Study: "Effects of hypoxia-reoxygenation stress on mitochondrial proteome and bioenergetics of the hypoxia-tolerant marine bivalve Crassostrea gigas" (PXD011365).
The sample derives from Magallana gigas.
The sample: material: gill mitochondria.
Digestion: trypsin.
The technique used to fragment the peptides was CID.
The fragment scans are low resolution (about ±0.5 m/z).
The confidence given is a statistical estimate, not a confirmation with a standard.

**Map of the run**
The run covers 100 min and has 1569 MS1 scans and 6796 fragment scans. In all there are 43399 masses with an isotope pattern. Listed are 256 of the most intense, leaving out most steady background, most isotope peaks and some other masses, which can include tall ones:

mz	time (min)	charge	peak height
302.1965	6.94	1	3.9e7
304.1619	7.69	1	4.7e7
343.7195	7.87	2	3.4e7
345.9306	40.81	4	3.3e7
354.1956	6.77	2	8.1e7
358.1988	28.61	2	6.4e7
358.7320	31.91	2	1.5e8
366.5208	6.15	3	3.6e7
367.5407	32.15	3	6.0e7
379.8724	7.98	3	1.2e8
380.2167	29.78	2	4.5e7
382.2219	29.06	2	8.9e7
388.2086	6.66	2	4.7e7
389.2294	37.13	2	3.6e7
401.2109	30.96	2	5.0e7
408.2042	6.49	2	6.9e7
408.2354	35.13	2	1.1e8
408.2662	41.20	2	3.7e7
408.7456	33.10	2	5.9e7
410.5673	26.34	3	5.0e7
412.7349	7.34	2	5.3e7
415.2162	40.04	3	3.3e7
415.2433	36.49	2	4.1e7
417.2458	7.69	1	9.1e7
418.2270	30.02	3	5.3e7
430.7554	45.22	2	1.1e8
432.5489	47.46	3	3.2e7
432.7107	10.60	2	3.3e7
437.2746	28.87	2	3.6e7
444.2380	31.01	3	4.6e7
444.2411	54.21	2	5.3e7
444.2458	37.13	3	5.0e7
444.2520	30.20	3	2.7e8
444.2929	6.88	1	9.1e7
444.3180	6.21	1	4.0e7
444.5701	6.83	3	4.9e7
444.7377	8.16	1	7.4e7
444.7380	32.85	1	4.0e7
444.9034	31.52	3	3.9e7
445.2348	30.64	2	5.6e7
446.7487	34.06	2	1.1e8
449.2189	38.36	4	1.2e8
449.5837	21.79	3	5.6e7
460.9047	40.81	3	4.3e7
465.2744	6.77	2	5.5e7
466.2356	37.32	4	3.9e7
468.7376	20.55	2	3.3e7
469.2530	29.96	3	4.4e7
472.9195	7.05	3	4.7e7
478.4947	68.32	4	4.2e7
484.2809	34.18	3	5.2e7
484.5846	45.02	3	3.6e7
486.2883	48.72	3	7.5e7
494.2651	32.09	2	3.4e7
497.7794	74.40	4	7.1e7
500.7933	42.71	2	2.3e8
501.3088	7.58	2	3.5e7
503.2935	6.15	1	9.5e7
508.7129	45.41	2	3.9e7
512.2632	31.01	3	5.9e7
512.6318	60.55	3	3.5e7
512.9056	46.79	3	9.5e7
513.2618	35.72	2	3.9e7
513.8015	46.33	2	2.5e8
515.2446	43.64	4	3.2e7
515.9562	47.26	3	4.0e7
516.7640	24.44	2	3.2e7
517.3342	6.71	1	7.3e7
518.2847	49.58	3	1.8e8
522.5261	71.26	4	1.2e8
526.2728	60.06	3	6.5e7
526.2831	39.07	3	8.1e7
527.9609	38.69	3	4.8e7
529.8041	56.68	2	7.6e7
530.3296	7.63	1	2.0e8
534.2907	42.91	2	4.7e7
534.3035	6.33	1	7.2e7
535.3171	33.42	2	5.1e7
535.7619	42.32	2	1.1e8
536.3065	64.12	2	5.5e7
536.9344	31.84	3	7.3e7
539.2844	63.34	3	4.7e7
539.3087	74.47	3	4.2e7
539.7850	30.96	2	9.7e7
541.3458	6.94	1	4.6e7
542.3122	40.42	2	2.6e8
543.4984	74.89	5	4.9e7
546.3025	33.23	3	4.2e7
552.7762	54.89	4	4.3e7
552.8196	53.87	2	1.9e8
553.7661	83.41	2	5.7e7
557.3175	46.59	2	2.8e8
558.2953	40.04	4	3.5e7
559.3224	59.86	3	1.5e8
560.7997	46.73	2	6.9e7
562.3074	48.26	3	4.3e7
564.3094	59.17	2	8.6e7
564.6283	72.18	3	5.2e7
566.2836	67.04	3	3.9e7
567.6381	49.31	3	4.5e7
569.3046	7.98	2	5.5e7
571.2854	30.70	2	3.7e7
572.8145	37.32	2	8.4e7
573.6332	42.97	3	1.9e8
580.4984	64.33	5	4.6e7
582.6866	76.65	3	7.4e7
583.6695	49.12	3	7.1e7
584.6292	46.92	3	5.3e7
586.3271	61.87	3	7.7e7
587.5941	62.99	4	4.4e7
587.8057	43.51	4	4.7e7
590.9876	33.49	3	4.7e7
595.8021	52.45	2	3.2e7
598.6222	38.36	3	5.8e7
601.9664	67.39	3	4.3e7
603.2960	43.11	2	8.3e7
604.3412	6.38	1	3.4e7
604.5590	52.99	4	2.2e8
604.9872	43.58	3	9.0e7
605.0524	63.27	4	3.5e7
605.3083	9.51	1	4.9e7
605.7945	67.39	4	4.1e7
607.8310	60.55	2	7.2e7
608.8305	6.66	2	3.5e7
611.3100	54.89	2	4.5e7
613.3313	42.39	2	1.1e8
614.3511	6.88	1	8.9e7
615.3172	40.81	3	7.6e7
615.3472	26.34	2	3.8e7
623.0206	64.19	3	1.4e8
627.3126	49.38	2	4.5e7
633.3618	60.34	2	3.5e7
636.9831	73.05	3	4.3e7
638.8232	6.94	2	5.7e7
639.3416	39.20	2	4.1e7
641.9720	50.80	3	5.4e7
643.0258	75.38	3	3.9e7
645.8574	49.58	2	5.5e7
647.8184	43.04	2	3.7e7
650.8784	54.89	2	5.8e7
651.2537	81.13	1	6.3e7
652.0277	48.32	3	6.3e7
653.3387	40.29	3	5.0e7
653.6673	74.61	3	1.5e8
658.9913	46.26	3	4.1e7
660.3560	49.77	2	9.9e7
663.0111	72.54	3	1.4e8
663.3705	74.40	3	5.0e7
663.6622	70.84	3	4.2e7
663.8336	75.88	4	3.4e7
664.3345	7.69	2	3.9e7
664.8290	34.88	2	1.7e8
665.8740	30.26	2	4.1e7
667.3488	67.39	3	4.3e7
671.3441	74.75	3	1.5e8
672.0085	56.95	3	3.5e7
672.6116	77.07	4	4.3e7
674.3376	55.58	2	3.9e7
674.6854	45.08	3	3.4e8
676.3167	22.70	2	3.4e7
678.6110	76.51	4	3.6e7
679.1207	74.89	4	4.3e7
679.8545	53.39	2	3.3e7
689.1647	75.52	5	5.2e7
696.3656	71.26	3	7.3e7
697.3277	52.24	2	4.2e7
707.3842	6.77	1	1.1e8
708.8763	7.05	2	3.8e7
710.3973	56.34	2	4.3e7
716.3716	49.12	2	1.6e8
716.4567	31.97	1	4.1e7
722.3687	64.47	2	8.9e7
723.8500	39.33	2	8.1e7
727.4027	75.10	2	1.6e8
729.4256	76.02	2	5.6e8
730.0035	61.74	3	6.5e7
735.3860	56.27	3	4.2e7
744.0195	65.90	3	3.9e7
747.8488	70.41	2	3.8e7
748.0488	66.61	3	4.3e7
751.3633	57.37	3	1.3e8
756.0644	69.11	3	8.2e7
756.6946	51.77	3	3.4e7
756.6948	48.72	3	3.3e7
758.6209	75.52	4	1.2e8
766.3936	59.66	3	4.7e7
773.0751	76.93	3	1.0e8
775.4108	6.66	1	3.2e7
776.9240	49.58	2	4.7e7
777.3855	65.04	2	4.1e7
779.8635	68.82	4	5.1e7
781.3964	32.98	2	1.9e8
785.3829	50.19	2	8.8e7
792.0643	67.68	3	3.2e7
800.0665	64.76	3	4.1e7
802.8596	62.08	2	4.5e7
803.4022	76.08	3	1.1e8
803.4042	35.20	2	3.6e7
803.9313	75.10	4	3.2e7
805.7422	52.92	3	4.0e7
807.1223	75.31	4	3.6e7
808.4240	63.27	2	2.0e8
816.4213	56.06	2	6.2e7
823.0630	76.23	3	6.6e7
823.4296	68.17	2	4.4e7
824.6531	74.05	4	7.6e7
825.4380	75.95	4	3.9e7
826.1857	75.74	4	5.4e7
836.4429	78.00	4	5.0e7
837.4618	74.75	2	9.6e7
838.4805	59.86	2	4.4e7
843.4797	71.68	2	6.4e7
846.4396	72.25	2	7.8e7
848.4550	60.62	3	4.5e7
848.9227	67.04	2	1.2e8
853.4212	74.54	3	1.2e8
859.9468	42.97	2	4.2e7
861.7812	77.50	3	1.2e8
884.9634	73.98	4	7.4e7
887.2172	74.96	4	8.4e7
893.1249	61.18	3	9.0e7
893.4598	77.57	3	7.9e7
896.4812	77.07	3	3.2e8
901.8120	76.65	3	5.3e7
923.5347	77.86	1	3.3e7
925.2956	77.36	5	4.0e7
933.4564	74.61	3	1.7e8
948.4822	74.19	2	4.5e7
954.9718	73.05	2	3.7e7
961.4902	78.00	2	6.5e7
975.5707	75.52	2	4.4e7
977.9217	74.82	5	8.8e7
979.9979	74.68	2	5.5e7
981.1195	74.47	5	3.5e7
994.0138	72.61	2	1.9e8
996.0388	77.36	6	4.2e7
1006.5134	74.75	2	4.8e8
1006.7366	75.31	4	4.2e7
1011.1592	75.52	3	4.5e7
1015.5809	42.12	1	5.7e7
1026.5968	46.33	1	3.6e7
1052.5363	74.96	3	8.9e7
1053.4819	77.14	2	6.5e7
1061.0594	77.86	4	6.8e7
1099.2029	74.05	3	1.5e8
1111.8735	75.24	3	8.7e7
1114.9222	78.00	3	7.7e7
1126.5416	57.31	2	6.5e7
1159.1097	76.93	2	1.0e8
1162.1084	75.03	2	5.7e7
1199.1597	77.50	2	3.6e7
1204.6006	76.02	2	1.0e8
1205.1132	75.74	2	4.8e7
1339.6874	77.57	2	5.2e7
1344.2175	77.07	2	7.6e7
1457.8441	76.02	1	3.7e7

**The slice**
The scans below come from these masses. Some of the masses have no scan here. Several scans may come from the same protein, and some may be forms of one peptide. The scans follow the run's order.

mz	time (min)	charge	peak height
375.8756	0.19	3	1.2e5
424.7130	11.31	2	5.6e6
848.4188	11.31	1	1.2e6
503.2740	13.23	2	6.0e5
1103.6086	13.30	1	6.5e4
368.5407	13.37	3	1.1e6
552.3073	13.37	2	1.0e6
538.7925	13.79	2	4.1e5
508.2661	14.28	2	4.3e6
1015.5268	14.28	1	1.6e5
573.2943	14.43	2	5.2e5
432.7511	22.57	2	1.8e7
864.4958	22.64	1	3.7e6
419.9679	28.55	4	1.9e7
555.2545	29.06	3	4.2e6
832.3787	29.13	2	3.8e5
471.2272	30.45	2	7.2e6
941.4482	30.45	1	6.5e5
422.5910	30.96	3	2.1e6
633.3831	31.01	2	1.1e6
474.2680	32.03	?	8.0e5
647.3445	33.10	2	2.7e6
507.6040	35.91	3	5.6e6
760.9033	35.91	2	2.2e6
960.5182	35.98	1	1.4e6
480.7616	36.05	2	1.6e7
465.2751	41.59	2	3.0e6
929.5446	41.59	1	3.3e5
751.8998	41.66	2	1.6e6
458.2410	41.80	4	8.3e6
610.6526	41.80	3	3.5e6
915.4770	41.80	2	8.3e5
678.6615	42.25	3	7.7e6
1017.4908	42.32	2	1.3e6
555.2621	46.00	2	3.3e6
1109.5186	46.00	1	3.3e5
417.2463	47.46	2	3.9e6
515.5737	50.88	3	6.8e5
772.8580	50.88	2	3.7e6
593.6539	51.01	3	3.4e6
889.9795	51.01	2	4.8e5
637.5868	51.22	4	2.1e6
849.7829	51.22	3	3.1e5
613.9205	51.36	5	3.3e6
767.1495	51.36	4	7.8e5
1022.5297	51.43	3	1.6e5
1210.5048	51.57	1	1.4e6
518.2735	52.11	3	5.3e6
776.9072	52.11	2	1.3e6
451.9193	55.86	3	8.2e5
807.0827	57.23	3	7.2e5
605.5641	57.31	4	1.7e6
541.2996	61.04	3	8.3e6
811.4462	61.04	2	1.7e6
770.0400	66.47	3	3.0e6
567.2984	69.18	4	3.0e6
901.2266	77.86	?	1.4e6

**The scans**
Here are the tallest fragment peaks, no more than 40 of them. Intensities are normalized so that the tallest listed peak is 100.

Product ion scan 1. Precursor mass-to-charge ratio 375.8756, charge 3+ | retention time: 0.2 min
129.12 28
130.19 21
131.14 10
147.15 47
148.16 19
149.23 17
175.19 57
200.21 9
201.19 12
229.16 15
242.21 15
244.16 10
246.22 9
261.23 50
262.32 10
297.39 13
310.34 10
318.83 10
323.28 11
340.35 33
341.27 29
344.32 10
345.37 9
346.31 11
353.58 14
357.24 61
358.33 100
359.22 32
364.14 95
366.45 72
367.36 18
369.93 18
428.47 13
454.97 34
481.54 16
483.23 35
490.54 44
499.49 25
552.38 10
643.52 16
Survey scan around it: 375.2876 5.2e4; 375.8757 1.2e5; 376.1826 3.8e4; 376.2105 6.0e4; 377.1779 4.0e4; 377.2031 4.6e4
Candidate: RALSSQHQAK, probability 99%
Protein: Endoplasmic reticulum chaperone BIP (GRP78, Q75W49, Magallana gigas)
Labelled peaks: b7^3+ = 261.23, y1 = 147.15, b9^2+ = 490.54, y4 = 483.23, b8^2+ = 454.97, a1 or y1-H2O = 129.12, parent-H2O^3+ = 369.93, b6 = 643.52, y4^2+ = 242.21, b4 = 428.47, y2-NH3 = 201.19, y3 = 346.31, b3-H2O = 323.28, a2 or y2-H2O = 200.21

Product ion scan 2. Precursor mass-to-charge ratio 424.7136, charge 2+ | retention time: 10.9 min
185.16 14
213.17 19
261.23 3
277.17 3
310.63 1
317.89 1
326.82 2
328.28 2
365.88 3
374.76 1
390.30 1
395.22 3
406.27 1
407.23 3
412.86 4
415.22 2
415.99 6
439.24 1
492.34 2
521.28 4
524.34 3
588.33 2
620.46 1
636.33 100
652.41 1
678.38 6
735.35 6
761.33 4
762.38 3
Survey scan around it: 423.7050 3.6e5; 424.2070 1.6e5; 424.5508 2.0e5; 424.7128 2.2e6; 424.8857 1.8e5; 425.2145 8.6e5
Candidate: IVDMENK, probability 99%
Protein: a variant or close relative of Ig-like domain-containing protein (A0A8W8MCK3, Magallana gigas)
Labelled peaks: y5 = 636.33, b2 = 213.17, a2 = 185.16, parent-H2O^2+ = 415.99, y6 = 735.35, y4 = 521.28, y2 = 261.23, b3 = 328.28, b5 = 588.33

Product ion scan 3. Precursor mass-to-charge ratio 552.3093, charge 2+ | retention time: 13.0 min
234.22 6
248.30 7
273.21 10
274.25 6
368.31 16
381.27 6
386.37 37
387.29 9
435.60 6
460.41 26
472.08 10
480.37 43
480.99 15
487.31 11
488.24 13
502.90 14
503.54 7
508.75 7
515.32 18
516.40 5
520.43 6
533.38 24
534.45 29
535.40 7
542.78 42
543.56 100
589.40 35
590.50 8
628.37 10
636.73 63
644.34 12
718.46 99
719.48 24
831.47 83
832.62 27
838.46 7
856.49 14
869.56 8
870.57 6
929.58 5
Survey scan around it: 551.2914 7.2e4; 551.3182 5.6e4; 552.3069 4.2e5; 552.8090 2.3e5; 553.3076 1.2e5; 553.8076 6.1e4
Candidate: SGKLEESVVR, probability 99%
Protein: Putative beta-D-xylosidase 5 (CGI_10017858, K1QYF0, Magallana gigas)
Labelled peaks: parent-H2O^2+ = 543.56, y6 = 718.46, y7 = 831.47, y8^2+ = 480.37, b4 = 386.37, y5 = 589.40, y7 M+1 = 832.62, y4 = 460.41, y6 M+1 = 719.48, b5 = 515.32, b4-H2O = 368.31, b6 = 644.34, a5 = 487.31, b3 = 273.21, b4 M+1 = 387.29, y5 M+1 = 590.50, y9^2+ = 508.75, y2 = 274.25, b9 = 929.58, b5 M+1 = 516.40

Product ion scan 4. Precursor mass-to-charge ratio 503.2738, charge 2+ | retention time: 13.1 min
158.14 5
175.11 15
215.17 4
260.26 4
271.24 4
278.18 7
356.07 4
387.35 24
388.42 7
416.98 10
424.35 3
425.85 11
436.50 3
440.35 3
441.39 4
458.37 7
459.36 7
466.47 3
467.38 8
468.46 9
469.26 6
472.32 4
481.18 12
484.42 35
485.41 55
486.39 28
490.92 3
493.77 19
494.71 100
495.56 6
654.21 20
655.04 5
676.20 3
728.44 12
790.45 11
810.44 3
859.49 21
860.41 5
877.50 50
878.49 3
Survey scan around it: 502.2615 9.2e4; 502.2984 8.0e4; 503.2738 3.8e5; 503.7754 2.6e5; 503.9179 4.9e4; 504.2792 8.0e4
Candidate: KSNGDLLMK, probability 80%; or another sequence or form, probability 20%
Protein: Uncharacterized protein (CGI_10024026, K1Q0U6, Magallana gigas), if the peptide is right
Labelled peaks: parent-H2O^2+ = 494.71, y8 = 877.50, b8 = 859.49, b7 = 728.44, y7 = 790.45, y2 = 278.18, y2-H2O = 260.26, y8 M+1 = 878.49

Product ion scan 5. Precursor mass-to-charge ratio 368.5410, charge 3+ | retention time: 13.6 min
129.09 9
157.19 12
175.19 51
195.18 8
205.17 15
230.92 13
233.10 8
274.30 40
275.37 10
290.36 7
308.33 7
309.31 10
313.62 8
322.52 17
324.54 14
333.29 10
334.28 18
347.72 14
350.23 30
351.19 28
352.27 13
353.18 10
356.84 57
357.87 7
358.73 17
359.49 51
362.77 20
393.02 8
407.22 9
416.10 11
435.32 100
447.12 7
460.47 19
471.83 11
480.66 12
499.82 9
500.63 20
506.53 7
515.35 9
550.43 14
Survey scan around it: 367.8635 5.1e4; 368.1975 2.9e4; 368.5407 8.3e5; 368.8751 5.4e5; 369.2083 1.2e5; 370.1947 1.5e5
The same neutral mass as scan 3, at another charge. Shared peaks include that scan's b5, y2, y4 and y8^2+.
Candidate: SGKLEESVVR, probability 98%
Protein: Putative beta-D-xylosidase 5 (CGI_10017858, K1QYF0, Magallana gigas)
Labelled peaks: y6^2+ = 359.49, y1 = 175.19, y2 = 274.30, parent-H2O^3+ = 362.77, y4 = 460.47, y4^2+ = 230.92, y1-H2O = 157.19, y8^2+ = 480.66, b5 = 515.35

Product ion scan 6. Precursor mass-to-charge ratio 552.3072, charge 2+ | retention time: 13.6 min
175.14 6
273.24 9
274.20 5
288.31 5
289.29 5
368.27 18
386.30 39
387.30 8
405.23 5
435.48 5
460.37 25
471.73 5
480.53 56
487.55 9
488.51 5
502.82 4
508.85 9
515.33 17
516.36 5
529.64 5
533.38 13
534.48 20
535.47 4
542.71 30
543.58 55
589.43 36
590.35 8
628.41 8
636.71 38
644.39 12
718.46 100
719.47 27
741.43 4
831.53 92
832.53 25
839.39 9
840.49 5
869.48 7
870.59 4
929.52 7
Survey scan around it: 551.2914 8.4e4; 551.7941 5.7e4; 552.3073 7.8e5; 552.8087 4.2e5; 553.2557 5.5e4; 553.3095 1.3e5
The same neutral mass as scan 5, in a different charge state and at about the same time. The peaks in common include that scan's b5, y1, y2, y4 and y8^2+.
Candidate: SGKLEESVVR, probability 99%
Protein: Putative beta-D-xylosidase 5 (CGI_10017858, K1QYF0, Magallana gigas)
Labelled peaks: y6 = 718.46, y7 = 831.53, y8^2+ = 480.53, parent-H2O^2+ = 543.58, b4 = 386.30, y5 = 589.43, y6 M+1 = 719.47, y7 M+1 = 832.53, y4 = 460.37, b4-H2O = 368.27, b5 = 515.33, b6 = 644.39, b3 = 273.24, y9^2+ = 508.85, y5 M+1 = 590.35, b4 M+1 = 387.30, b9 = 929.52, y1 = 175.14, y2 = 274.20, b5 M+1 = 516.36

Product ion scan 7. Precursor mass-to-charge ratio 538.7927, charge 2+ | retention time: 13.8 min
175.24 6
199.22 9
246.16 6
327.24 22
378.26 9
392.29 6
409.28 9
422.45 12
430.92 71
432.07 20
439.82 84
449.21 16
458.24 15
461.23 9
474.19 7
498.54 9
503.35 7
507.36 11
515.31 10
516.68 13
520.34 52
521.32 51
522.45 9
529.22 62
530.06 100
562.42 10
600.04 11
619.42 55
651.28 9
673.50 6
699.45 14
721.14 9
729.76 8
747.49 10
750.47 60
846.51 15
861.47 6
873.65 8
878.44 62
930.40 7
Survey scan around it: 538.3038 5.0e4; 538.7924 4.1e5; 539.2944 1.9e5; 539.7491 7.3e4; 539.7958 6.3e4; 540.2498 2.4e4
Candidate: VVQMGTNTVK, probability 99%
Protein: Adipophilin (CGI_10003372, K1PJC1, Magallana gigas)
Labelled peaks: parent-H2O^2+ = 530.06, y8^2+ = 439.82, y8-H2O^2+ = 430.92, y8 = 878.44, y7 = 750.47, y6 = 619.42, b3 = 327.24, b4 = 458.24, y5 = 562.42, b5 = 515.31, y4 = 461.23, b2 = 199.22, b9 = 930.40, y8-NH3 = 861.47, y2 = 246.16

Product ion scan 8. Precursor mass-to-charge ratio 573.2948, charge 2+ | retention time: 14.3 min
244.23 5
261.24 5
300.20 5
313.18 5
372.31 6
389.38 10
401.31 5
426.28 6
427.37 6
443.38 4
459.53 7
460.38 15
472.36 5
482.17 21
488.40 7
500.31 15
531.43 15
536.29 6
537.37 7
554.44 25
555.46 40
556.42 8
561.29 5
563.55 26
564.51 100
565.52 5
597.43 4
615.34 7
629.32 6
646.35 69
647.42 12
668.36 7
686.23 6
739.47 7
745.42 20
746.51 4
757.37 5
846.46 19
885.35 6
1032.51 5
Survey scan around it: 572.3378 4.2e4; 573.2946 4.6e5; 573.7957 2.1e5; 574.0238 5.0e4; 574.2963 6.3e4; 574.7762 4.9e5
Candidate: LGETVDAAQNK, probability 99%
Protein: Adipophilin (CGI_10003372, K1PJC1, Magallana gigas)
Labelled peaks: parent-H2O^2+ = 564.51, y6 = 646.35, b5-H2O = 482.17, y7 = 745.42, y8 = 846.46, b5 = 500.31, y5 = 531.43, y4 = 460.38, y6 M+1 = 647.42, y3 = 389.38, y9^2+ = 488.40, b7-H2O = 668.36, b6 = 615.34, b8-H2O = 739.47, b7 = 686.23, b9 = 885.35, y3-NH3 = 372.31, y6-NH3 = 629.32, b4 = 401.31, b8 = 757.37, y2-NH3 = 244.23, y2 = 261.24, b3 = 300.20, a5 = 472.36, y10 = 1032.51, y7 M+1 = 746.51, b6-H2O = 597.43

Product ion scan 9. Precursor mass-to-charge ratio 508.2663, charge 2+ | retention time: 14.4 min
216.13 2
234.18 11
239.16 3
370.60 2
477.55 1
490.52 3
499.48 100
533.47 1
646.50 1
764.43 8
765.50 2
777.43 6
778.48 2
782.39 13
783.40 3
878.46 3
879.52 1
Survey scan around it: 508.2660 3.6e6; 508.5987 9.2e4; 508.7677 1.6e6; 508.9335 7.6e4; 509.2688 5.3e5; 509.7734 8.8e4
Candidate: HTMIIADSK, probability 99%
Protein: Dolichyl-diphosphooligosaccharide--protein glycosyltransferase 48 kDa subunit (A0A8W8K5P7, Magallana gigas)
Labelled peaks: parent-H2O^2+ = 499.48, b7 = 782.39, y2 = 234.18, b7-H2O = 764.43, y7 = 777.43, y8 = 878.46, b7 M+1 = 783.40, b2 = 239.16, b7-H2O M+1 = 765.50, y2-H2O = 216.13, y7 M+1 = 778.48, y8 M+1 = 879.52

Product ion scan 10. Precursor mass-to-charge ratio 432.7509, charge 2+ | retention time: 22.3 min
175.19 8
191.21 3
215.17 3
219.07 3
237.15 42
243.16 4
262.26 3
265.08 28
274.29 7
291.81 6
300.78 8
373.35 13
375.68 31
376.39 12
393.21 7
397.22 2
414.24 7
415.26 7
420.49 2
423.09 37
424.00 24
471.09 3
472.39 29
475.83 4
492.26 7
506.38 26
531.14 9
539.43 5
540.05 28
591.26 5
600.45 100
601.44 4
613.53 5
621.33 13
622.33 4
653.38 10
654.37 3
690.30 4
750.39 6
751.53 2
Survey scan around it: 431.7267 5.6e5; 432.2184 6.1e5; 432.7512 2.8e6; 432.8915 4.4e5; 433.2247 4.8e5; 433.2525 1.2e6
Candidate: TYQVVVR, probability 99%
Protein: Ig-like domain-containing protein (A0A8W8MCK3, Magallana gigas)
Labelled peaks: y5 = 600.45, a2 = 237.15, y4 = 472.39, b2 = 265.08, y3 = 373.35, y5^2+ = 300.78, y1 = 175.19, b4 = 492.26, y2 = 274.29, b3 = 393.21, b5 = 591.26, b6 = 690.30, y5 M+1 = 601.44

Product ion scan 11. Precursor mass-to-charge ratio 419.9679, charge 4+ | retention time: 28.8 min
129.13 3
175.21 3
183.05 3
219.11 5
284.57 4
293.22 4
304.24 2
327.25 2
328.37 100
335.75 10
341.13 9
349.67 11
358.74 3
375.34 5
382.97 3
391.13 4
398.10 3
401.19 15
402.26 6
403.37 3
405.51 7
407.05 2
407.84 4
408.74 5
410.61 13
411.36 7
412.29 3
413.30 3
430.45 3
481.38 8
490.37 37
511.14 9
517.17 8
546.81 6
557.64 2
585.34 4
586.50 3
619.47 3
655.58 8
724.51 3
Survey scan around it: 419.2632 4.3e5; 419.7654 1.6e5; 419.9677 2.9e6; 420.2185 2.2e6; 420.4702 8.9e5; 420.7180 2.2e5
Candidate: none found

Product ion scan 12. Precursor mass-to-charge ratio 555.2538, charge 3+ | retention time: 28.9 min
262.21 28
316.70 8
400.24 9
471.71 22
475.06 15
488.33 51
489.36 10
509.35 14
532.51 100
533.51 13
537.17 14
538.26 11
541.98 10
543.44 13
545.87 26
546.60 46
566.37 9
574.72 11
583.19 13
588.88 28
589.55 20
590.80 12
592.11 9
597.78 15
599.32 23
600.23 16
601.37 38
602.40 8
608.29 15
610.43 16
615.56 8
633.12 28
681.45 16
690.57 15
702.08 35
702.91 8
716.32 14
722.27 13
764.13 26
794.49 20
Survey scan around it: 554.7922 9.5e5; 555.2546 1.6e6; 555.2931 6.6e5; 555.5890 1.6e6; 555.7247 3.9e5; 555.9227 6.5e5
Candidate: HFDAHGGPEDIPESR, probability 99%
Protein: Putative beta-D-xylosidase 5 (CGI_10017858, K1QYF0, Magallana gigas)
Labelled peaks: b10^2+ = 532.51, y4 = 488.33, y5 = 601.37, b13^2+ = 702.08, y12^2+ = 633.12, y2 = 262.21, y14^2+ = 764.13, y8^2+ = 471.71, y13^2+ = 690.57, y11^2+ = 597.78, b9^2+ = 475.06, b5 = 608.29, y6 = 716.32, b7 = 722.27, y4 M+1 = 489.36, b3 = 400.24, y5 M+1 = 602.40, b9^3+ = 316.70

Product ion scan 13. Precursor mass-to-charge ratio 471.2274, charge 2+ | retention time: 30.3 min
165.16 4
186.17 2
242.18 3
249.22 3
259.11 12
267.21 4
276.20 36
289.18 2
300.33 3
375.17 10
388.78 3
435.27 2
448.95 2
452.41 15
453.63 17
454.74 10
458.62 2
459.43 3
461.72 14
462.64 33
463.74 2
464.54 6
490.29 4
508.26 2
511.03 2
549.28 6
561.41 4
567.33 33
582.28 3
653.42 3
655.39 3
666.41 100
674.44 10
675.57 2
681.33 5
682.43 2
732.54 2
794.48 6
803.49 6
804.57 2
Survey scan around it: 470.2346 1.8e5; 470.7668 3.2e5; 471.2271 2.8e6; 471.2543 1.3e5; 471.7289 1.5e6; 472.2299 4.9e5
Candidate: FQVDYNR, probability 99%
Protein: Dolichyl-diphosphooligosaccharide--protein glycosyltransferase 48 kDa subunit (A0A8W8K5P7, Magallana gigas)
Labelled peaks: y5 = 666.41, b2 = 276.20, y4 = 567.33, parent-H2O^2+ = 462.64, y3 = 452.41, b2-NH3 = 259.11, b3 = 375.17, y6 = 794.48, y4-H2O = 549.28, b4 = 490.29, b5 = 653.42, y3-NH3 = 435.27, y2 = 289.18

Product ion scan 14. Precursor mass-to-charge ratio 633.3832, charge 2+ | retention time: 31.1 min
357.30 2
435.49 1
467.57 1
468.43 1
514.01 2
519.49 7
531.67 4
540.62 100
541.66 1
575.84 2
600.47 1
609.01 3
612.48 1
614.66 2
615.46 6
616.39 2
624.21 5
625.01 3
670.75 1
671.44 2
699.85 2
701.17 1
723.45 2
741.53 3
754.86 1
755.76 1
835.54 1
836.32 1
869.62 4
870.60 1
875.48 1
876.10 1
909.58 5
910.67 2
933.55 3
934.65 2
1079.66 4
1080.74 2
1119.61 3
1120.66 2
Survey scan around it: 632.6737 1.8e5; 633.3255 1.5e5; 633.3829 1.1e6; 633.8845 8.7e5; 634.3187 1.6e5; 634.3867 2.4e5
Candidate: SVPIQVREPIK, probability 99%
Protein: Ig-like domain-containing protein (A0A8W8MCK3, Magallana gigas)
Labelled peaks: y9^2+ = 540.62, b8 = 909.58, y9 = 1079.66, y7 = 869.62, b10 = 1119.61, y6 = 741.53, y6-H2O = 723.45, y3 = 357.30, y9 M+1 = 1080.74, b10 M+1 = 1120.66, b8 M+1 = 910.67, y7 M+1 = 870.60

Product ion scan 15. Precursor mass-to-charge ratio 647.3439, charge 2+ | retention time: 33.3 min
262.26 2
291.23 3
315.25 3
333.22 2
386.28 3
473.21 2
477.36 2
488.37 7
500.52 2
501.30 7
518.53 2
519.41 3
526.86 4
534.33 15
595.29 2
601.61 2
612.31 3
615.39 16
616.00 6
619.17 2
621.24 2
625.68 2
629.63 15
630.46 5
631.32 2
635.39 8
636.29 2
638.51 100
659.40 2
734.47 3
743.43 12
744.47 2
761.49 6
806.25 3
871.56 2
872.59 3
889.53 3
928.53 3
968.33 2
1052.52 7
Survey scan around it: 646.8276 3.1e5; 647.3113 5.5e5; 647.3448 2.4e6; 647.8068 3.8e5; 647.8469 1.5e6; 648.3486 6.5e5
Candidate: QIYQNIGSVGSK, probability 99%
Protein: Tyrosine-protein phosphatase non-receptor type (SHP2, A0A7M3UR69, Magallana gigas)
Labelled peaks: parent-H2O^2+ = 638.51, y6 = 534.33, b6-NH3 or y8-H2O = 743.43, y10 = 1052.52, y8 = 761.49, y10^2+ = 526.86, y3 = 291.23, y7-H2O^2+ = 315.25, y9 = 889.53, y9-NH3 = 872.59, y5 = 477.36, y9-H2O = 871.56

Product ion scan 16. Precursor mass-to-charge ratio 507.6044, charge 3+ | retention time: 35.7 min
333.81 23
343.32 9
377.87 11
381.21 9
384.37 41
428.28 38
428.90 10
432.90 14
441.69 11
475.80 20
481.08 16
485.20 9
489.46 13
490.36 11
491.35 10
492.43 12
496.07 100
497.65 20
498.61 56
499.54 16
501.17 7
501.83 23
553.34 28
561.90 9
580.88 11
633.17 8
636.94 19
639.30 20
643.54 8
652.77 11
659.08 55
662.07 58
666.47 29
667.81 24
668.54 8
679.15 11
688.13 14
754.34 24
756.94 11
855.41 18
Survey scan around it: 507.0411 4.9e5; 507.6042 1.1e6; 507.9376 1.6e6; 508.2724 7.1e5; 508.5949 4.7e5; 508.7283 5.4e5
Candidate: SVRPLLTDEEYAK, probability 99%
Protein: Carnitine O-acetyltransferase (A0A8W8L6K9, Magallana gigas)
Labelled peaks: b7^2+ = 384.37, y7^2+ = 428.28, b6 = 666.47, b5 = 553.34, y6 = 754.34, y11^2+ = 667.81, b6^2+ = 333.81, parent-H2O^3+ = 501.83, y5 = 639.30, y7 = 855.41, b8-H2O^2+ = 432.90, b12^2+ = 688.13, b8^2+ = 441.69, y6^2+ = 377.87, y3 = 381.21, b3 = 343.32, y8^2+ = 485.20

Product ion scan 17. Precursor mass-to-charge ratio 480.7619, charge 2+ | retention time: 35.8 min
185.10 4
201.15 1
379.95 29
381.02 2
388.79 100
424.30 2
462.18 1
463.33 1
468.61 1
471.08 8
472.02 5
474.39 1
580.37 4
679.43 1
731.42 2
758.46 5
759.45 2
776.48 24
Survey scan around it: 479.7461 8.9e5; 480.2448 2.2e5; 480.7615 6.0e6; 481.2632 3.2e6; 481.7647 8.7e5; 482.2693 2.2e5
Candidate: IAPVFEER, probability 99%
Protein: alpha-L-fucosidase (CGI_10025772, K1QC26, Magallana gigas)
Labelled peaks: y6^2+ = 388.79, y6-H2O^2+ = 379.95, y6 = 776.48, y4 = 580.37, b2 = 185.10

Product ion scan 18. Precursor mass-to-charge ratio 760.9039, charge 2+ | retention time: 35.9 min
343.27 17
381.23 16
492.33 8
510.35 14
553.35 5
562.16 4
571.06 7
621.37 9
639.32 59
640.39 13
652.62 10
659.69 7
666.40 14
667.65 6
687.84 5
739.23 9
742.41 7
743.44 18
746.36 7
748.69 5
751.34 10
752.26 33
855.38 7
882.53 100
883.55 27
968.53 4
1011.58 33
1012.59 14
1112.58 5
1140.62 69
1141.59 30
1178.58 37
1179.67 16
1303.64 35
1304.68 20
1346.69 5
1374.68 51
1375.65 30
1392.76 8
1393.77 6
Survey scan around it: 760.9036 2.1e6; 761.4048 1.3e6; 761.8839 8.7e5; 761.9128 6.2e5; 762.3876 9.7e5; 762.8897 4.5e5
The same neutral mass as scan 16, at another charge and at about the same time. The peaks in common include scan 16's b3, b5, b6, b12^2+, y3, y5 and y7.
Candidate: SVRPLLTDEEYAK, probability 99%
Protein: Carnitine O-acetyltransferase (A0A8W8L6K9, Magallana gigas)
Labelled peaks: b8 = 882.53, b10 = 1140.62, y5 = 639.32, b12 = 1374.68, y10 = 1178.58, b11 = 1303.64, b9 = 1011.58, parent-H2O^2+ = 752.26, b12 M+1 = 1375.65, b10 M+1 = 1141.59, b8 M+1 = 883.55, b11 M+1 = 1304.68, b3 = 343.27, y3 = 381.23, y10 M+1 = 1179.67, b6 = 666.40, y4 = 510.35, b9 M+1 = 1012.59, y5 M+1 = 640.39, b11^2+ = 652.62, y5-H2O = 621.37, y4-H2O = 492.33, b10^2+ = 571.06, y7 = 855.38, b5 = 553.35, b12^2+ = 687.84, a10 = 1112.58, a12 = 1346.69, y8 = 968.53

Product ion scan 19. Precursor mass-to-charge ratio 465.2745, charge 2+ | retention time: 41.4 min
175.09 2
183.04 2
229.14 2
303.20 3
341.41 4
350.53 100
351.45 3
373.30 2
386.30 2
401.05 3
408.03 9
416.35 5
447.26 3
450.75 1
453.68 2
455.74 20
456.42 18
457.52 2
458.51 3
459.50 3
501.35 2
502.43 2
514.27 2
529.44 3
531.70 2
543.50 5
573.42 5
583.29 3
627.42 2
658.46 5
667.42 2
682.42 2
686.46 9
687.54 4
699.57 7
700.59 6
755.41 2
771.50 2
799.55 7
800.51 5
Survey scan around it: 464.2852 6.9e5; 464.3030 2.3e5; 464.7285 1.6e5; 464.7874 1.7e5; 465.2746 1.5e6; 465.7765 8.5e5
Candidate: ASLEILQR, probability 90%
Protein: Carnitine O-acetyltransferase (A0A8W8L6K9, Magallana gigas)
Labelled peaks: parent-H2O^2+ = 456.42, y5 = 658.46, y3 = 416.35, y4 = 529.44, y2 = 303.20, b6 = 627.42, y6^2+ = 386.30, a4 = 373.30, b5 = 514.27, y1 = 175.09

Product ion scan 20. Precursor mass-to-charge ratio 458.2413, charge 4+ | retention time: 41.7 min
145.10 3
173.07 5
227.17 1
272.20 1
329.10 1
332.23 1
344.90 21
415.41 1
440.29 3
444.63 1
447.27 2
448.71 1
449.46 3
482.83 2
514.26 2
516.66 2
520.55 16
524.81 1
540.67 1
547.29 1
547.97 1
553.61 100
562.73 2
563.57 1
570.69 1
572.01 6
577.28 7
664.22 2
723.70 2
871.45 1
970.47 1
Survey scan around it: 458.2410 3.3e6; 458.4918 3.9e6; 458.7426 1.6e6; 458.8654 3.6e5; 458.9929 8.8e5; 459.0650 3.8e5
Candidate: TAVIDHLNYDIKDQGK, probability 99%
Protein: Dolichyl-diphosphooligosaccharide--protein glycosyltransferase 48 kDa subunit (A0A8W8K5P7, Magallana gigas)
Labelled peaks: y14^3+ = 553.61, y6^2+ = 344.90, y13^3+ = 520.55, y15^3+ = 577.28, b10^2+ = 572.01, b2 = 173.07, a2 = 145.10, y12^3+ = 482.83, b10-H2O^2+ = 562.73

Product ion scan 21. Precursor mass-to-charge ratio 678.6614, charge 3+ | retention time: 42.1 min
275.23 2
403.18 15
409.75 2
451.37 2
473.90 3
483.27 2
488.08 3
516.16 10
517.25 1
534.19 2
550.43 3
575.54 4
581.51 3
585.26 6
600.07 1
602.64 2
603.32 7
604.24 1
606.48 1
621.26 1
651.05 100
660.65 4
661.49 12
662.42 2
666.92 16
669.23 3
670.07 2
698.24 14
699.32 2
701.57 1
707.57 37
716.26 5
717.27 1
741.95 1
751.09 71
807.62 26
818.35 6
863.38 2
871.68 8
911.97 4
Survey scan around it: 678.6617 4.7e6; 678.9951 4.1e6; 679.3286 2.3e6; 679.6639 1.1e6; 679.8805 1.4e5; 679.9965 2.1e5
Candidate: EYQLSIPQEKPDSEENK, probability 99%
Protein: Ig-like domain-containing protein (A0A8W8MCK3, Magallana gigas)
Labelled peaks: y11^2+ = 651.05, y13^2+ = 751.09, y12^2+ = 707.57, y14^2+ = 807.62, b3-H2O = 403.18, y12-H2O^2+ = 698.24, b4-H2O = 516.16, y15^2+ = 871.68, b5-H2O = 603.32, y7 = 818.35, b6-H2O = 716.26, y15^3+ = 581.51, y8^2+ = 473.90, b4-H2O M+1 = 517.25, b5-H2O M+1 = 604.24, b6-H2O M+1 = 717.27

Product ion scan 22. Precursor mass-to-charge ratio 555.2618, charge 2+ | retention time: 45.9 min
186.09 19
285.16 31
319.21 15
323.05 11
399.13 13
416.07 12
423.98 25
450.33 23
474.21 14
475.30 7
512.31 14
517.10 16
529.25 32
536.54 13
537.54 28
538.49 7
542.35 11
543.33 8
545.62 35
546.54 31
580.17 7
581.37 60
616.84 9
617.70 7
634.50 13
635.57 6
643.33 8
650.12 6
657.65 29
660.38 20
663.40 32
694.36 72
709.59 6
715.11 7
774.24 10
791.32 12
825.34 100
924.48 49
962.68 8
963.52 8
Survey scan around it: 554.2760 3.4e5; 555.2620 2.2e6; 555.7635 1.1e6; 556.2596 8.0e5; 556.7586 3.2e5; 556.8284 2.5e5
Candidate: ANVMIMMGDK, probability 99%
Protein: Ig-like domain-containing protein (A0A8W8MCK3, Magallana gigas)
Labelled peaks: y7 = 825.34, y6 = 694.36, y5 = 581.37, y8 = 924.48, b5 = 529.25, b3 = 285.16, y4 = 450.33, b6 = 660.38, b2 = 186.09, y3 = 319.21, b5-NH3 = 512.31, b4-NH3 = 399.13, b4 = 416.07, b7 = 791.32, b6-NH3 = 643.33

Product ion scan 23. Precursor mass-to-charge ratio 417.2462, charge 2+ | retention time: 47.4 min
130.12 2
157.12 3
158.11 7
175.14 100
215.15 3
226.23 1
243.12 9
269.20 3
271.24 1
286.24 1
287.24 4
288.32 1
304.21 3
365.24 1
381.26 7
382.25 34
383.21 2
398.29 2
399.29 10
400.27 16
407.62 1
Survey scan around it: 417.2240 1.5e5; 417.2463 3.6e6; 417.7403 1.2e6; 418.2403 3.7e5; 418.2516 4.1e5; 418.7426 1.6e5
Candidate: unknown

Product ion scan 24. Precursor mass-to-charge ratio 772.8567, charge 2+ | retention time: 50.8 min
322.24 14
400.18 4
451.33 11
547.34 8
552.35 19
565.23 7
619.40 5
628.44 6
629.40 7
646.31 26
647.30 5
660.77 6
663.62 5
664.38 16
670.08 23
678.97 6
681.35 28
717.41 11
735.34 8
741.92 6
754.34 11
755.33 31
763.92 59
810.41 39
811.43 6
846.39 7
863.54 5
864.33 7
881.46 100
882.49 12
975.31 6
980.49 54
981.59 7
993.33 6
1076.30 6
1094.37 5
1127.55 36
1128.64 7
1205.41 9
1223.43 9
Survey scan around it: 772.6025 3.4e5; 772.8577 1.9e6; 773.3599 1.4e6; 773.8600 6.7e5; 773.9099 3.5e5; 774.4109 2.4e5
Candidate: MGTQFVAEETEFR, probability 99%
Protein: a variant or close relative of Ig-like domain-containing protein (A0A8W8MCK3, Magallana gigas)
Labelled peaks: y7 = 881.46, parent-H2O^2+ = 763.92, y8 = 980.49, y6 = 810.41, y9 = 1127.55, y5 = 681.35, b6-H2O = 646.31, y11-H2O^2+ = 670.08, y4 = 552.35, b6 = 664.38, y2 = 322.24, y7 M+1 = 882.49, y3 = 451.33, b7-H2O = 717.41, b11 = 1223.43, b11-H2O = 1205.41, b7 = 735.34, b5-H2O = 547.34, b5 = 565.23, y9 M+1 = 1128.64, y8 M+1 = 981.59, b8-H2O = 846.39, y11^2+ = 678.97, y10^2+ = 628.44, b9-H2O = 975.31, b9 = 993.33, y6 M+1 = 811.43, y7-H2O = 863.54, y10-H2O^2+ = 619.40, b10 = 1094.37, b4-H2O = 400.18

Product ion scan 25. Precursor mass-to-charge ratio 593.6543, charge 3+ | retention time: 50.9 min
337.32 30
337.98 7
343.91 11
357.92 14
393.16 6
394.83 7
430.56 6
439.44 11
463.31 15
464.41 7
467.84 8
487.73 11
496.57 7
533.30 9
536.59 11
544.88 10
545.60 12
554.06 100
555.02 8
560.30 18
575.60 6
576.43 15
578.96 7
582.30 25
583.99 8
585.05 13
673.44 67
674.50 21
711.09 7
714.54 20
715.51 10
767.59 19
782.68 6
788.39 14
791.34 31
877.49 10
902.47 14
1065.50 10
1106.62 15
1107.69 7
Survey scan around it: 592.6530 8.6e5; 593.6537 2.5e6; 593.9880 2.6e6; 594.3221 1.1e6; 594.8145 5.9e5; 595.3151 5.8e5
Candidate: TPFRVIYNDPLSQTK, probability 99%
Protein: Ig-like domain-containing protein (A0A8W8MCK3, Magallana gigas)
Labelled peaks: b9^2+ = 554.06, y6 = 673.44, y13^2+ = 791.34, y6^2+ = 337.32, y6 M+1 = 674.50, b6 = 714.54, y14^3+ = 560.30, y5 = 576.43, y4 = 463.31, b9 = 1106.62, y8 = 902.47, y7 = 788.39, b6^2+ = 357.92, b7^2+ = 439.44, y9 = 1065.50, b9-H2O^2+ = 544.88, b7 = 877.49, b6 M+1 = 715.51, y9^2+ = 533.30, b8^2+ = 496.57, y7^2+ = 394.83, b9 M+1 = 1107.69

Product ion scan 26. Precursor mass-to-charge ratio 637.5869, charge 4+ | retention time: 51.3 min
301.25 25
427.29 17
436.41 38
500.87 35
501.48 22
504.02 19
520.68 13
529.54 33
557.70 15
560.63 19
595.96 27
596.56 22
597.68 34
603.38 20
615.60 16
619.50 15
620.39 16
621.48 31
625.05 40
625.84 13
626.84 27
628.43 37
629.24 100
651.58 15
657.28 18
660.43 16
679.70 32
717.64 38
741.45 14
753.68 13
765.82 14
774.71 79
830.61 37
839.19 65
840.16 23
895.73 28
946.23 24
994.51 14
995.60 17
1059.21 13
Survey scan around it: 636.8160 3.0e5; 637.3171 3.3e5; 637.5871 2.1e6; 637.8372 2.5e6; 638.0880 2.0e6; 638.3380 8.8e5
Candidate: KDHYLTLENNEALHQVEVLPGK, probability 99%
Protein: Ig-like domain-containing protein (A0A8W8MCK3, Magallana gigas)
Labelled peaks: y14^2+ = 774.71, y15^2+ = 839.19, b7^2+ = 436.41, y13^2+ = 717.64, b8^2+ = 500.87, y16^3+ = 597.68, b11^2+ = 679.70, y16^2+ = 895.73, y11^2+ = 595.96, y3 = 301.25, y17^2+ = 946.23, y9^2+ = 504.02, y10^2+ or b14^3+ = 560.63, b5 = 657.28, y12^2+ = 660.43, y12-H2O^2+ = 651.58, b9^2+ = 557.70, y7 = 741.45

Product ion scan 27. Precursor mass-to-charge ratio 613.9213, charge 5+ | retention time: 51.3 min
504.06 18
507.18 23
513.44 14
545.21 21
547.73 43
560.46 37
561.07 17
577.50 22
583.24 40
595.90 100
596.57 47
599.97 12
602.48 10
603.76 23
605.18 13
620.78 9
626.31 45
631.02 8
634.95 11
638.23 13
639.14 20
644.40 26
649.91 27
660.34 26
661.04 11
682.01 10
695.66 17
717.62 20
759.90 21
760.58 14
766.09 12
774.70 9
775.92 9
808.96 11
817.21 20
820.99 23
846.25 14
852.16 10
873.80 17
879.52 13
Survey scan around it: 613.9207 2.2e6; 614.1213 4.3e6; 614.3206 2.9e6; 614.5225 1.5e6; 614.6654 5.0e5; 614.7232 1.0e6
Relative to scan 26, the neutral mass is about 518.25 Da heavier. The peaks in common include that scan's y11^2+, y13^2+ and y14^2+. Shifted by that mass, divided by the ion's charge: scan 26's b8^2+ to 759.90 (b12^2+ here), b9^2+ to 817.21 (b13^2+ here).
Candidate: FDQKKDHYLTLENNEALHQVEVLPGK, probability 90%
Protein: Ig-like domain-containing protein (A0A8W8MCK3, Magallana gigas)
Labelled peaks: y11^2+ = 595.90, b15^3+ = 626.31, b14^3+ = 583.24, y10^2+ = 560.46, b12^2+ = 759.90, b13^2+ = 817.21, y13^2+ = 717.62, y5 = 513.44, y14^2+ = 774.70

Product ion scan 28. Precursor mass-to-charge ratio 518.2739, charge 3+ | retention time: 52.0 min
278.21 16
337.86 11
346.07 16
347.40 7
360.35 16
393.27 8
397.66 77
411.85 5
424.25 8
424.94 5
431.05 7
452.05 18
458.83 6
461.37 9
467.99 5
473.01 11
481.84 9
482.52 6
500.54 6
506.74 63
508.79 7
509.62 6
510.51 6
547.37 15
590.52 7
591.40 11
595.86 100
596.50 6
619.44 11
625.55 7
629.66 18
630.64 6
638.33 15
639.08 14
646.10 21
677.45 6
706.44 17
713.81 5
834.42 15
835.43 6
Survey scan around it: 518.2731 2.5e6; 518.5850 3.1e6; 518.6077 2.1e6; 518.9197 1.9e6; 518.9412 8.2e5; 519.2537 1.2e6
Candidate: FKDSIQQSLLDMK, probability 99%
Protein: Carnitine O-acetyltransferase (A0A8W8L6K9, Magallana gigas)
Labelled peaks: y6 = 706.44, b6^2+ = 360.35, y2 = 278.21, b11^2+ = 638.33, y7 = 834.42, y5 = 619.44, y8-H2O^2+ = 473.01, b5 = 591.40, y8^2+ = 481.84, b4-NH3 = 461.37, y3 = 393.27, b7^2+ = 424.25, b8-H2O^2+ = 458.83, y7 M+1 = 835.43, b8^2+ = 467.99

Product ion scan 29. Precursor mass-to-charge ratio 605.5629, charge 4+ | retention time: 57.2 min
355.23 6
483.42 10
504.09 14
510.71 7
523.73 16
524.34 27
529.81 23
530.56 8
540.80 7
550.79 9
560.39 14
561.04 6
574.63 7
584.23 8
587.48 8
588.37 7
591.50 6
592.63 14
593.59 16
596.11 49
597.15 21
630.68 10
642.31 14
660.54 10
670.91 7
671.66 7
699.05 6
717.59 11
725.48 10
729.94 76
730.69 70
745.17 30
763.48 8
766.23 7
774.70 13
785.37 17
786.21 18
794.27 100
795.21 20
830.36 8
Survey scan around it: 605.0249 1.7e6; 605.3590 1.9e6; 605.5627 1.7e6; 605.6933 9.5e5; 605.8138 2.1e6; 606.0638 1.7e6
Relative to scan 26, the neutral mass is about 128.10 Da lighter. Shared peaks include that scan's y11^2+, y12^2+, y13^2+ and y14^2+.
Candidate: DHYLTLENNEALHQVEVLPGK, probability 90%
Protein: Ig-like domain-containing protein (A0A8W8MCK3, Magallana gigas)
Labelled peaks: y11^2+ = 596.11, b15^3+ = 593.59, y6 = 642.31, y10^2+ or b14^3+ = 560.39, y14^2+ = 774.70, y13^2+ = 717.59, y12^2+ = 660.54, b9^2+ = 550.79

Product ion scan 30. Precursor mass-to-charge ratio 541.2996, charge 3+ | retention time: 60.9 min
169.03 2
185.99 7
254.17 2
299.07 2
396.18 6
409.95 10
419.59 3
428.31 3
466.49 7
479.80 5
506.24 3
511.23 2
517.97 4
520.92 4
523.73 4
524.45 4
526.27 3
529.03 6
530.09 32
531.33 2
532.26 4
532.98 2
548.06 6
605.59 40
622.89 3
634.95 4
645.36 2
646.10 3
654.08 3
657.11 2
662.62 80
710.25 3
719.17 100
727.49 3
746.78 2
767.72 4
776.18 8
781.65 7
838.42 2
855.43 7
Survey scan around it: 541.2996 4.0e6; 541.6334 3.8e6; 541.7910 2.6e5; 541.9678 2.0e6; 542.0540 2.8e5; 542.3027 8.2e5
Candidate: ANINDYLTLKDITK, probability 99%
Protein: alpha-L-fucosidase (CGI_10025772, K1QC26, Magallana gigas)
Labelled peaks: y12^2+ = 719.17, y11^2+ = 662.62, y10^2+ = 605.59, y7^2+ = 409.95, y13^2+ = 776.18, b2 = 185.99, y8^2+ = 466.49, y9^2+ = 548.06, b4-NH3 = 396.18, b3 = 299.07, b2-NH3 = 169.03

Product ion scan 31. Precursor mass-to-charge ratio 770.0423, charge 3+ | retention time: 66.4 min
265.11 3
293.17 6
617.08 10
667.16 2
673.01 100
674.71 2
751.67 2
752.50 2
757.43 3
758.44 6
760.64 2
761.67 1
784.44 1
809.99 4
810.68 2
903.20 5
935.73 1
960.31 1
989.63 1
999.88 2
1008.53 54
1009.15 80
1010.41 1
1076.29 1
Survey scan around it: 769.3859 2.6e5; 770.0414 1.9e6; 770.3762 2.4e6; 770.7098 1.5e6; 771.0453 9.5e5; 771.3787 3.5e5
Candidate: YEPNWASLDSRPLPAWYDK, probability 90%
Protein: alpha-L-fucosidase (CGI_10025772, K1QC26, Magallana gigas)
Labelled peaks: y17^3+ = 673.01, y17^2+ = 1008.53, y10^2+ = 617.08, b2 = 293.17, y15^2+ = 903.20, y14^2+ = 809.99, a2 = 265.11, y11^2+ = 674.71, y8 = 989.63

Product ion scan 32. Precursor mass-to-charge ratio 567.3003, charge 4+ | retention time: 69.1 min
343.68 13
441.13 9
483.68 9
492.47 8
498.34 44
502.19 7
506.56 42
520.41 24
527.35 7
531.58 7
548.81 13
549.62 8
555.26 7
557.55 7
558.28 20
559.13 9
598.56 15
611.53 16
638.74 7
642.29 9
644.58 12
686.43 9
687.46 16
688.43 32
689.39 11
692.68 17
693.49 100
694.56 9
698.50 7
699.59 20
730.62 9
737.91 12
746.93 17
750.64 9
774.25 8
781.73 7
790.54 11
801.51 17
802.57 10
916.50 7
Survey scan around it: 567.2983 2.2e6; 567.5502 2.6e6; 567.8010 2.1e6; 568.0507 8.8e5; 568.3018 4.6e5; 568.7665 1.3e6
Candidate: unassigned

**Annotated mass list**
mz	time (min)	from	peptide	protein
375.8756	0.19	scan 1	RALSSQHQAK	GRP78
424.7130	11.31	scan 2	IVDMENK	a variant or close relative of Ig-like domain-containing protein (A0A8W8MCK3)
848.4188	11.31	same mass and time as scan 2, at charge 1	IVDMENK	a variant or close relative of Ig-like domain-containing protein (A0A8W8MCK3)
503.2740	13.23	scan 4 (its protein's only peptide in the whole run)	KSNGDLLMK (uncertain)	Uncharacterized protein (K1Q0U6), if the peptide is right (rests on one peptide)
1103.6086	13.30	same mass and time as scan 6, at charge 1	SGKLEESVVR	Putative beta-D-xylosidase 5 (K1QYF0)
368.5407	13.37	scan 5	SGKLEESVVR	Putative beta-D-xylosidase 5 (K1QYF0)
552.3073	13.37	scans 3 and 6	SGKLEESVVR	Putative beta-D-xylosidase 5 (K1QYF0)
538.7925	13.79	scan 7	VVQMGTNTVK	Adipophilin (K1PJC1)
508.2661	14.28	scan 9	HTMIIADSK	Dolichyl-diphosphooligosaccharide--protein glycosyltransferase 48 kDa subunit (A0A8W8K5P7)
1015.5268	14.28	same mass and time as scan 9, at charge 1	HTMIIADSK	Dolichyl-diphosphooligosaccharide--protein glycosyltransferase 48 kDa subunit (A0A8W8K5P7)
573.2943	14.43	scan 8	LGETVDAAQNK	Adipophilin (K1PJC1)
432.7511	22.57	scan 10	TYQVVVR	Ig-like domain-containing protein (A0A8W8MCK3)
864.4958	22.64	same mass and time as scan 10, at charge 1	TYQVVVR	Ig-like domain-containing protein (A0A8W8MCK3)
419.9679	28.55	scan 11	unknown	-
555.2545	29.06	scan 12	HFDAHGGPEDIPESR	Putative beta-D-xylosidase 5 (K1QYF0)
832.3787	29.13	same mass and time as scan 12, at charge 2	HFDAHGGPEDIPESR	Putative beta-D-xylosidase 5 (K1QYF0)
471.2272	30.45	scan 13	FQVDYNR	Dolichyl-diphosphooligosaccharide--protein glycosyltransferase 48 kDa subunit (A0A8W8K5P7)
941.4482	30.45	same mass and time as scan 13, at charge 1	FQVDYNR	Dolichyl-diphosphooligosaccharide--protein glycosyltransferase 48 kDa subunit (A0A8W8K5P7)
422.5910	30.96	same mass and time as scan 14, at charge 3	SVPIQVREPIK	Ig-like domain-containing protein (A0A8W8MCK3)
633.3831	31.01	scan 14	SVPIQVREPIK	Ig-like domain-containing protein (A0A8W8MCK3)
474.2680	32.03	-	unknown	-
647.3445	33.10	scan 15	QIYQNIGSVGSK	SHP2
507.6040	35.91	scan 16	SVRPLLTDEEYAK	Carnitine O-acetyltransferase (A0A8W8L6K9)
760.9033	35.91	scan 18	SVRPLLTDEEYAK	Carnitine O-acetyltransferase (A0A8W8L6K9)
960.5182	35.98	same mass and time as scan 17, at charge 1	IAPVFEER	alpha-L-fucosidase (K1QC26)
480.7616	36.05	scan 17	IAPVFEER	alpha-L-fucosidase (K1QC26)
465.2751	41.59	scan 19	ASLEILQR	Carnitine O-acetyltransferase (A0A8W8L6K9)
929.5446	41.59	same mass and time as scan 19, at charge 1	ASLEILQR	Carnitine O-acetyltransferase (A0A8W8L6K9)
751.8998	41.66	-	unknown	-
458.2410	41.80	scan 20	TAVIDHLNYDIKDQGK	Dolichyl-diphosphooligosaccharide--protein glycosyltransferase 48 kDa subunit (A0A8W8K5P7)
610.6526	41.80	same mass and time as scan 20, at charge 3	TAVIDHLNYDIKDQGK	Dolichyl-diphosphooligosaccharide--protein glycosyltransferase 48 kDa subunit (A0A8W8K5P7)
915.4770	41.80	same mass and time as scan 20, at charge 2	TAVIDHLNYDIKDQGK	Dolichyl-diphosphooligosaccharide--protein glycosyltransferase 48 kDa subunit (A0A8W8K5P7)
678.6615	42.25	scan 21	EYQLSIPQEKPDSEENK	Ig-like domain-containing protein (A0A8W8MCK3)
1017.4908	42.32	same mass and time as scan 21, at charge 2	EYQLSIPQEKPDSEENK	Ig-like domain-containing protein (A0A8W8MCK3)
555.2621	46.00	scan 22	ANVMIMMGDK	Ig-like domain-containing protein (A0A8W8MCK3)
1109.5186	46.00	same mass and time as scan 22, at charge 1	ANVMIMMGDK	Ig-like domain-containing protein (A0A8W8MCK3)
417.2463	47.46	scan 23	unknown	-
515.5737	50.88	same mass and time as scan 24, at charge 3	MGTQFVAEETEFR	a variant or close relative of Ig-like domain-containing protein (A0A8W8MCK3)
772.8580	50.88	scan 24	MGTQFVAEETEFR	a variant or close relative of Ig-like domain-containing protein (A0A8W8MCK3)
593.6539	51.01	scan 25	TPFRVIYNDPLSQTK	Ig-like domain-containing protein (A0A8W8MCK3)
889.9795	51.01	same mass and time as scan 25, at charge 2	TPFRVIYNDPLSQTK	Ig-like domain-containing protein (A0A8W8MCK3)
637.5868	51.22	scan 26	KDHYLTLENNEALHQVEVLPGK	Ig-like domain-containing protein (A0A8W8MCK3)
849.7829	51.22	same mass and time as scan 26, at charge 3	KDHYLTLENNEALHQVEVLPGK	Ig-like domain-containing protein (A0A8W8MCK3)
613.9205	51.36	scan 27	FDQKKDHYLTLENNEALHQVEVLPGK	Ig-like domain-containing protein (A0A8W8MCK3)
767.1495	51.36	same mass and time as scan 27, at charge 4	FDQKKDHYLTLENNEALHQVEVLPGK	Ig-like domain-containing protein (A0A8W8MCK3)
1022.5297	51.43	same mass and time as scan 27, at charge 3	FDQKKDHYLTLENNEALHQVEVLPGK	Ig-like domain-containing protein (A0A8W8MCK3)
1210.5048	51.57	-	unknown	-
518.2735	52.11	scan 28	FKDSIQQSLLDMK	Carnitine O-acetyltransferase (A0A8W8L6K9)
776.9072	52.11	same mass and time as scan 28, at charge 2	FKDSIQQSLLDMK	Carnitine O-acetyltransferase (A0A8W8L6K9)
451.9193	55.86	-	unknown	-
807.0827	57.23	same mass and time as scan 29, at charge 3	DHYLTLENNEALHQVEVLPGK	Ig-like domain-containing protein (A0A8W8MCK3)
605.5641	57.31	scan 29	DHYLTLENNEALHQVEVLPGK	Ig-like domain-containing protein (A0A8W8MCK3)
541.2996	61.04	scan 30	ANINDYLTLKDITK	alpha-L-fucosidase (K1QC26)
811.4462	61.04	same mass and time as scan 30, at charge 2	ANINDYLTLKDITK	alpha-L-fucosidase (K1QC26)
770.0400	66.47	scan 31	YEPNWASLDSRPLPAWYDK	alpha-L-fucosidase (K1QC26)
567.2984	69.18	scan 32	unknown	-
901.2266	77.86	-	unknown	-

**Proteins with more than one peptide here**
- Scans 2, 10, 14, 21, 22, 24, 25, 26, 27 and 29: 10 peptides of Ig-like domain-containing protein (A0A8W8MCK3, Magallana gigas) or of its close relatives.
- Scans 3, 5, 6 and 12: 2 peptides of Putative beta-D-xylosidase 5 (CGI_10017858, K1QYF0, Magallana gigas). These scans cover residues 196-210 and 328-337 of its 748 residues.
- Scans 7 and 8: 2 peptides of Adipophilin (CGI_10003372, K1PJC1, Magallana gigas). These scans cover residues 166-175 and 300-310 of its 473 residues.
- Scans 9, 13 and 20: 3 peptides of Dolichyl-diphosphooligosaccharide--protein glycosyltransferase 48 kDa subunit (A0A8W8K5P7, Magallana gigas). These scans cover residues 128-152 and 363-369 of its 431 residues.
- Scans 16, 18, 19 and 28: 3 peptides of Carnitine O-acetyltransferase (A0A8W8L6K9, Magallana gigas). These scans cover residues 56-68, 275-282 and 605-617 of its 628 residues.
- Scans 17, 30 and 31: 3 peptides of alpha-L-fucosidase (CGI_10025772, K1QC26, Magallana gigas). These scans cover residues 26-44, 300-313 and 337-344 of its 461 residues.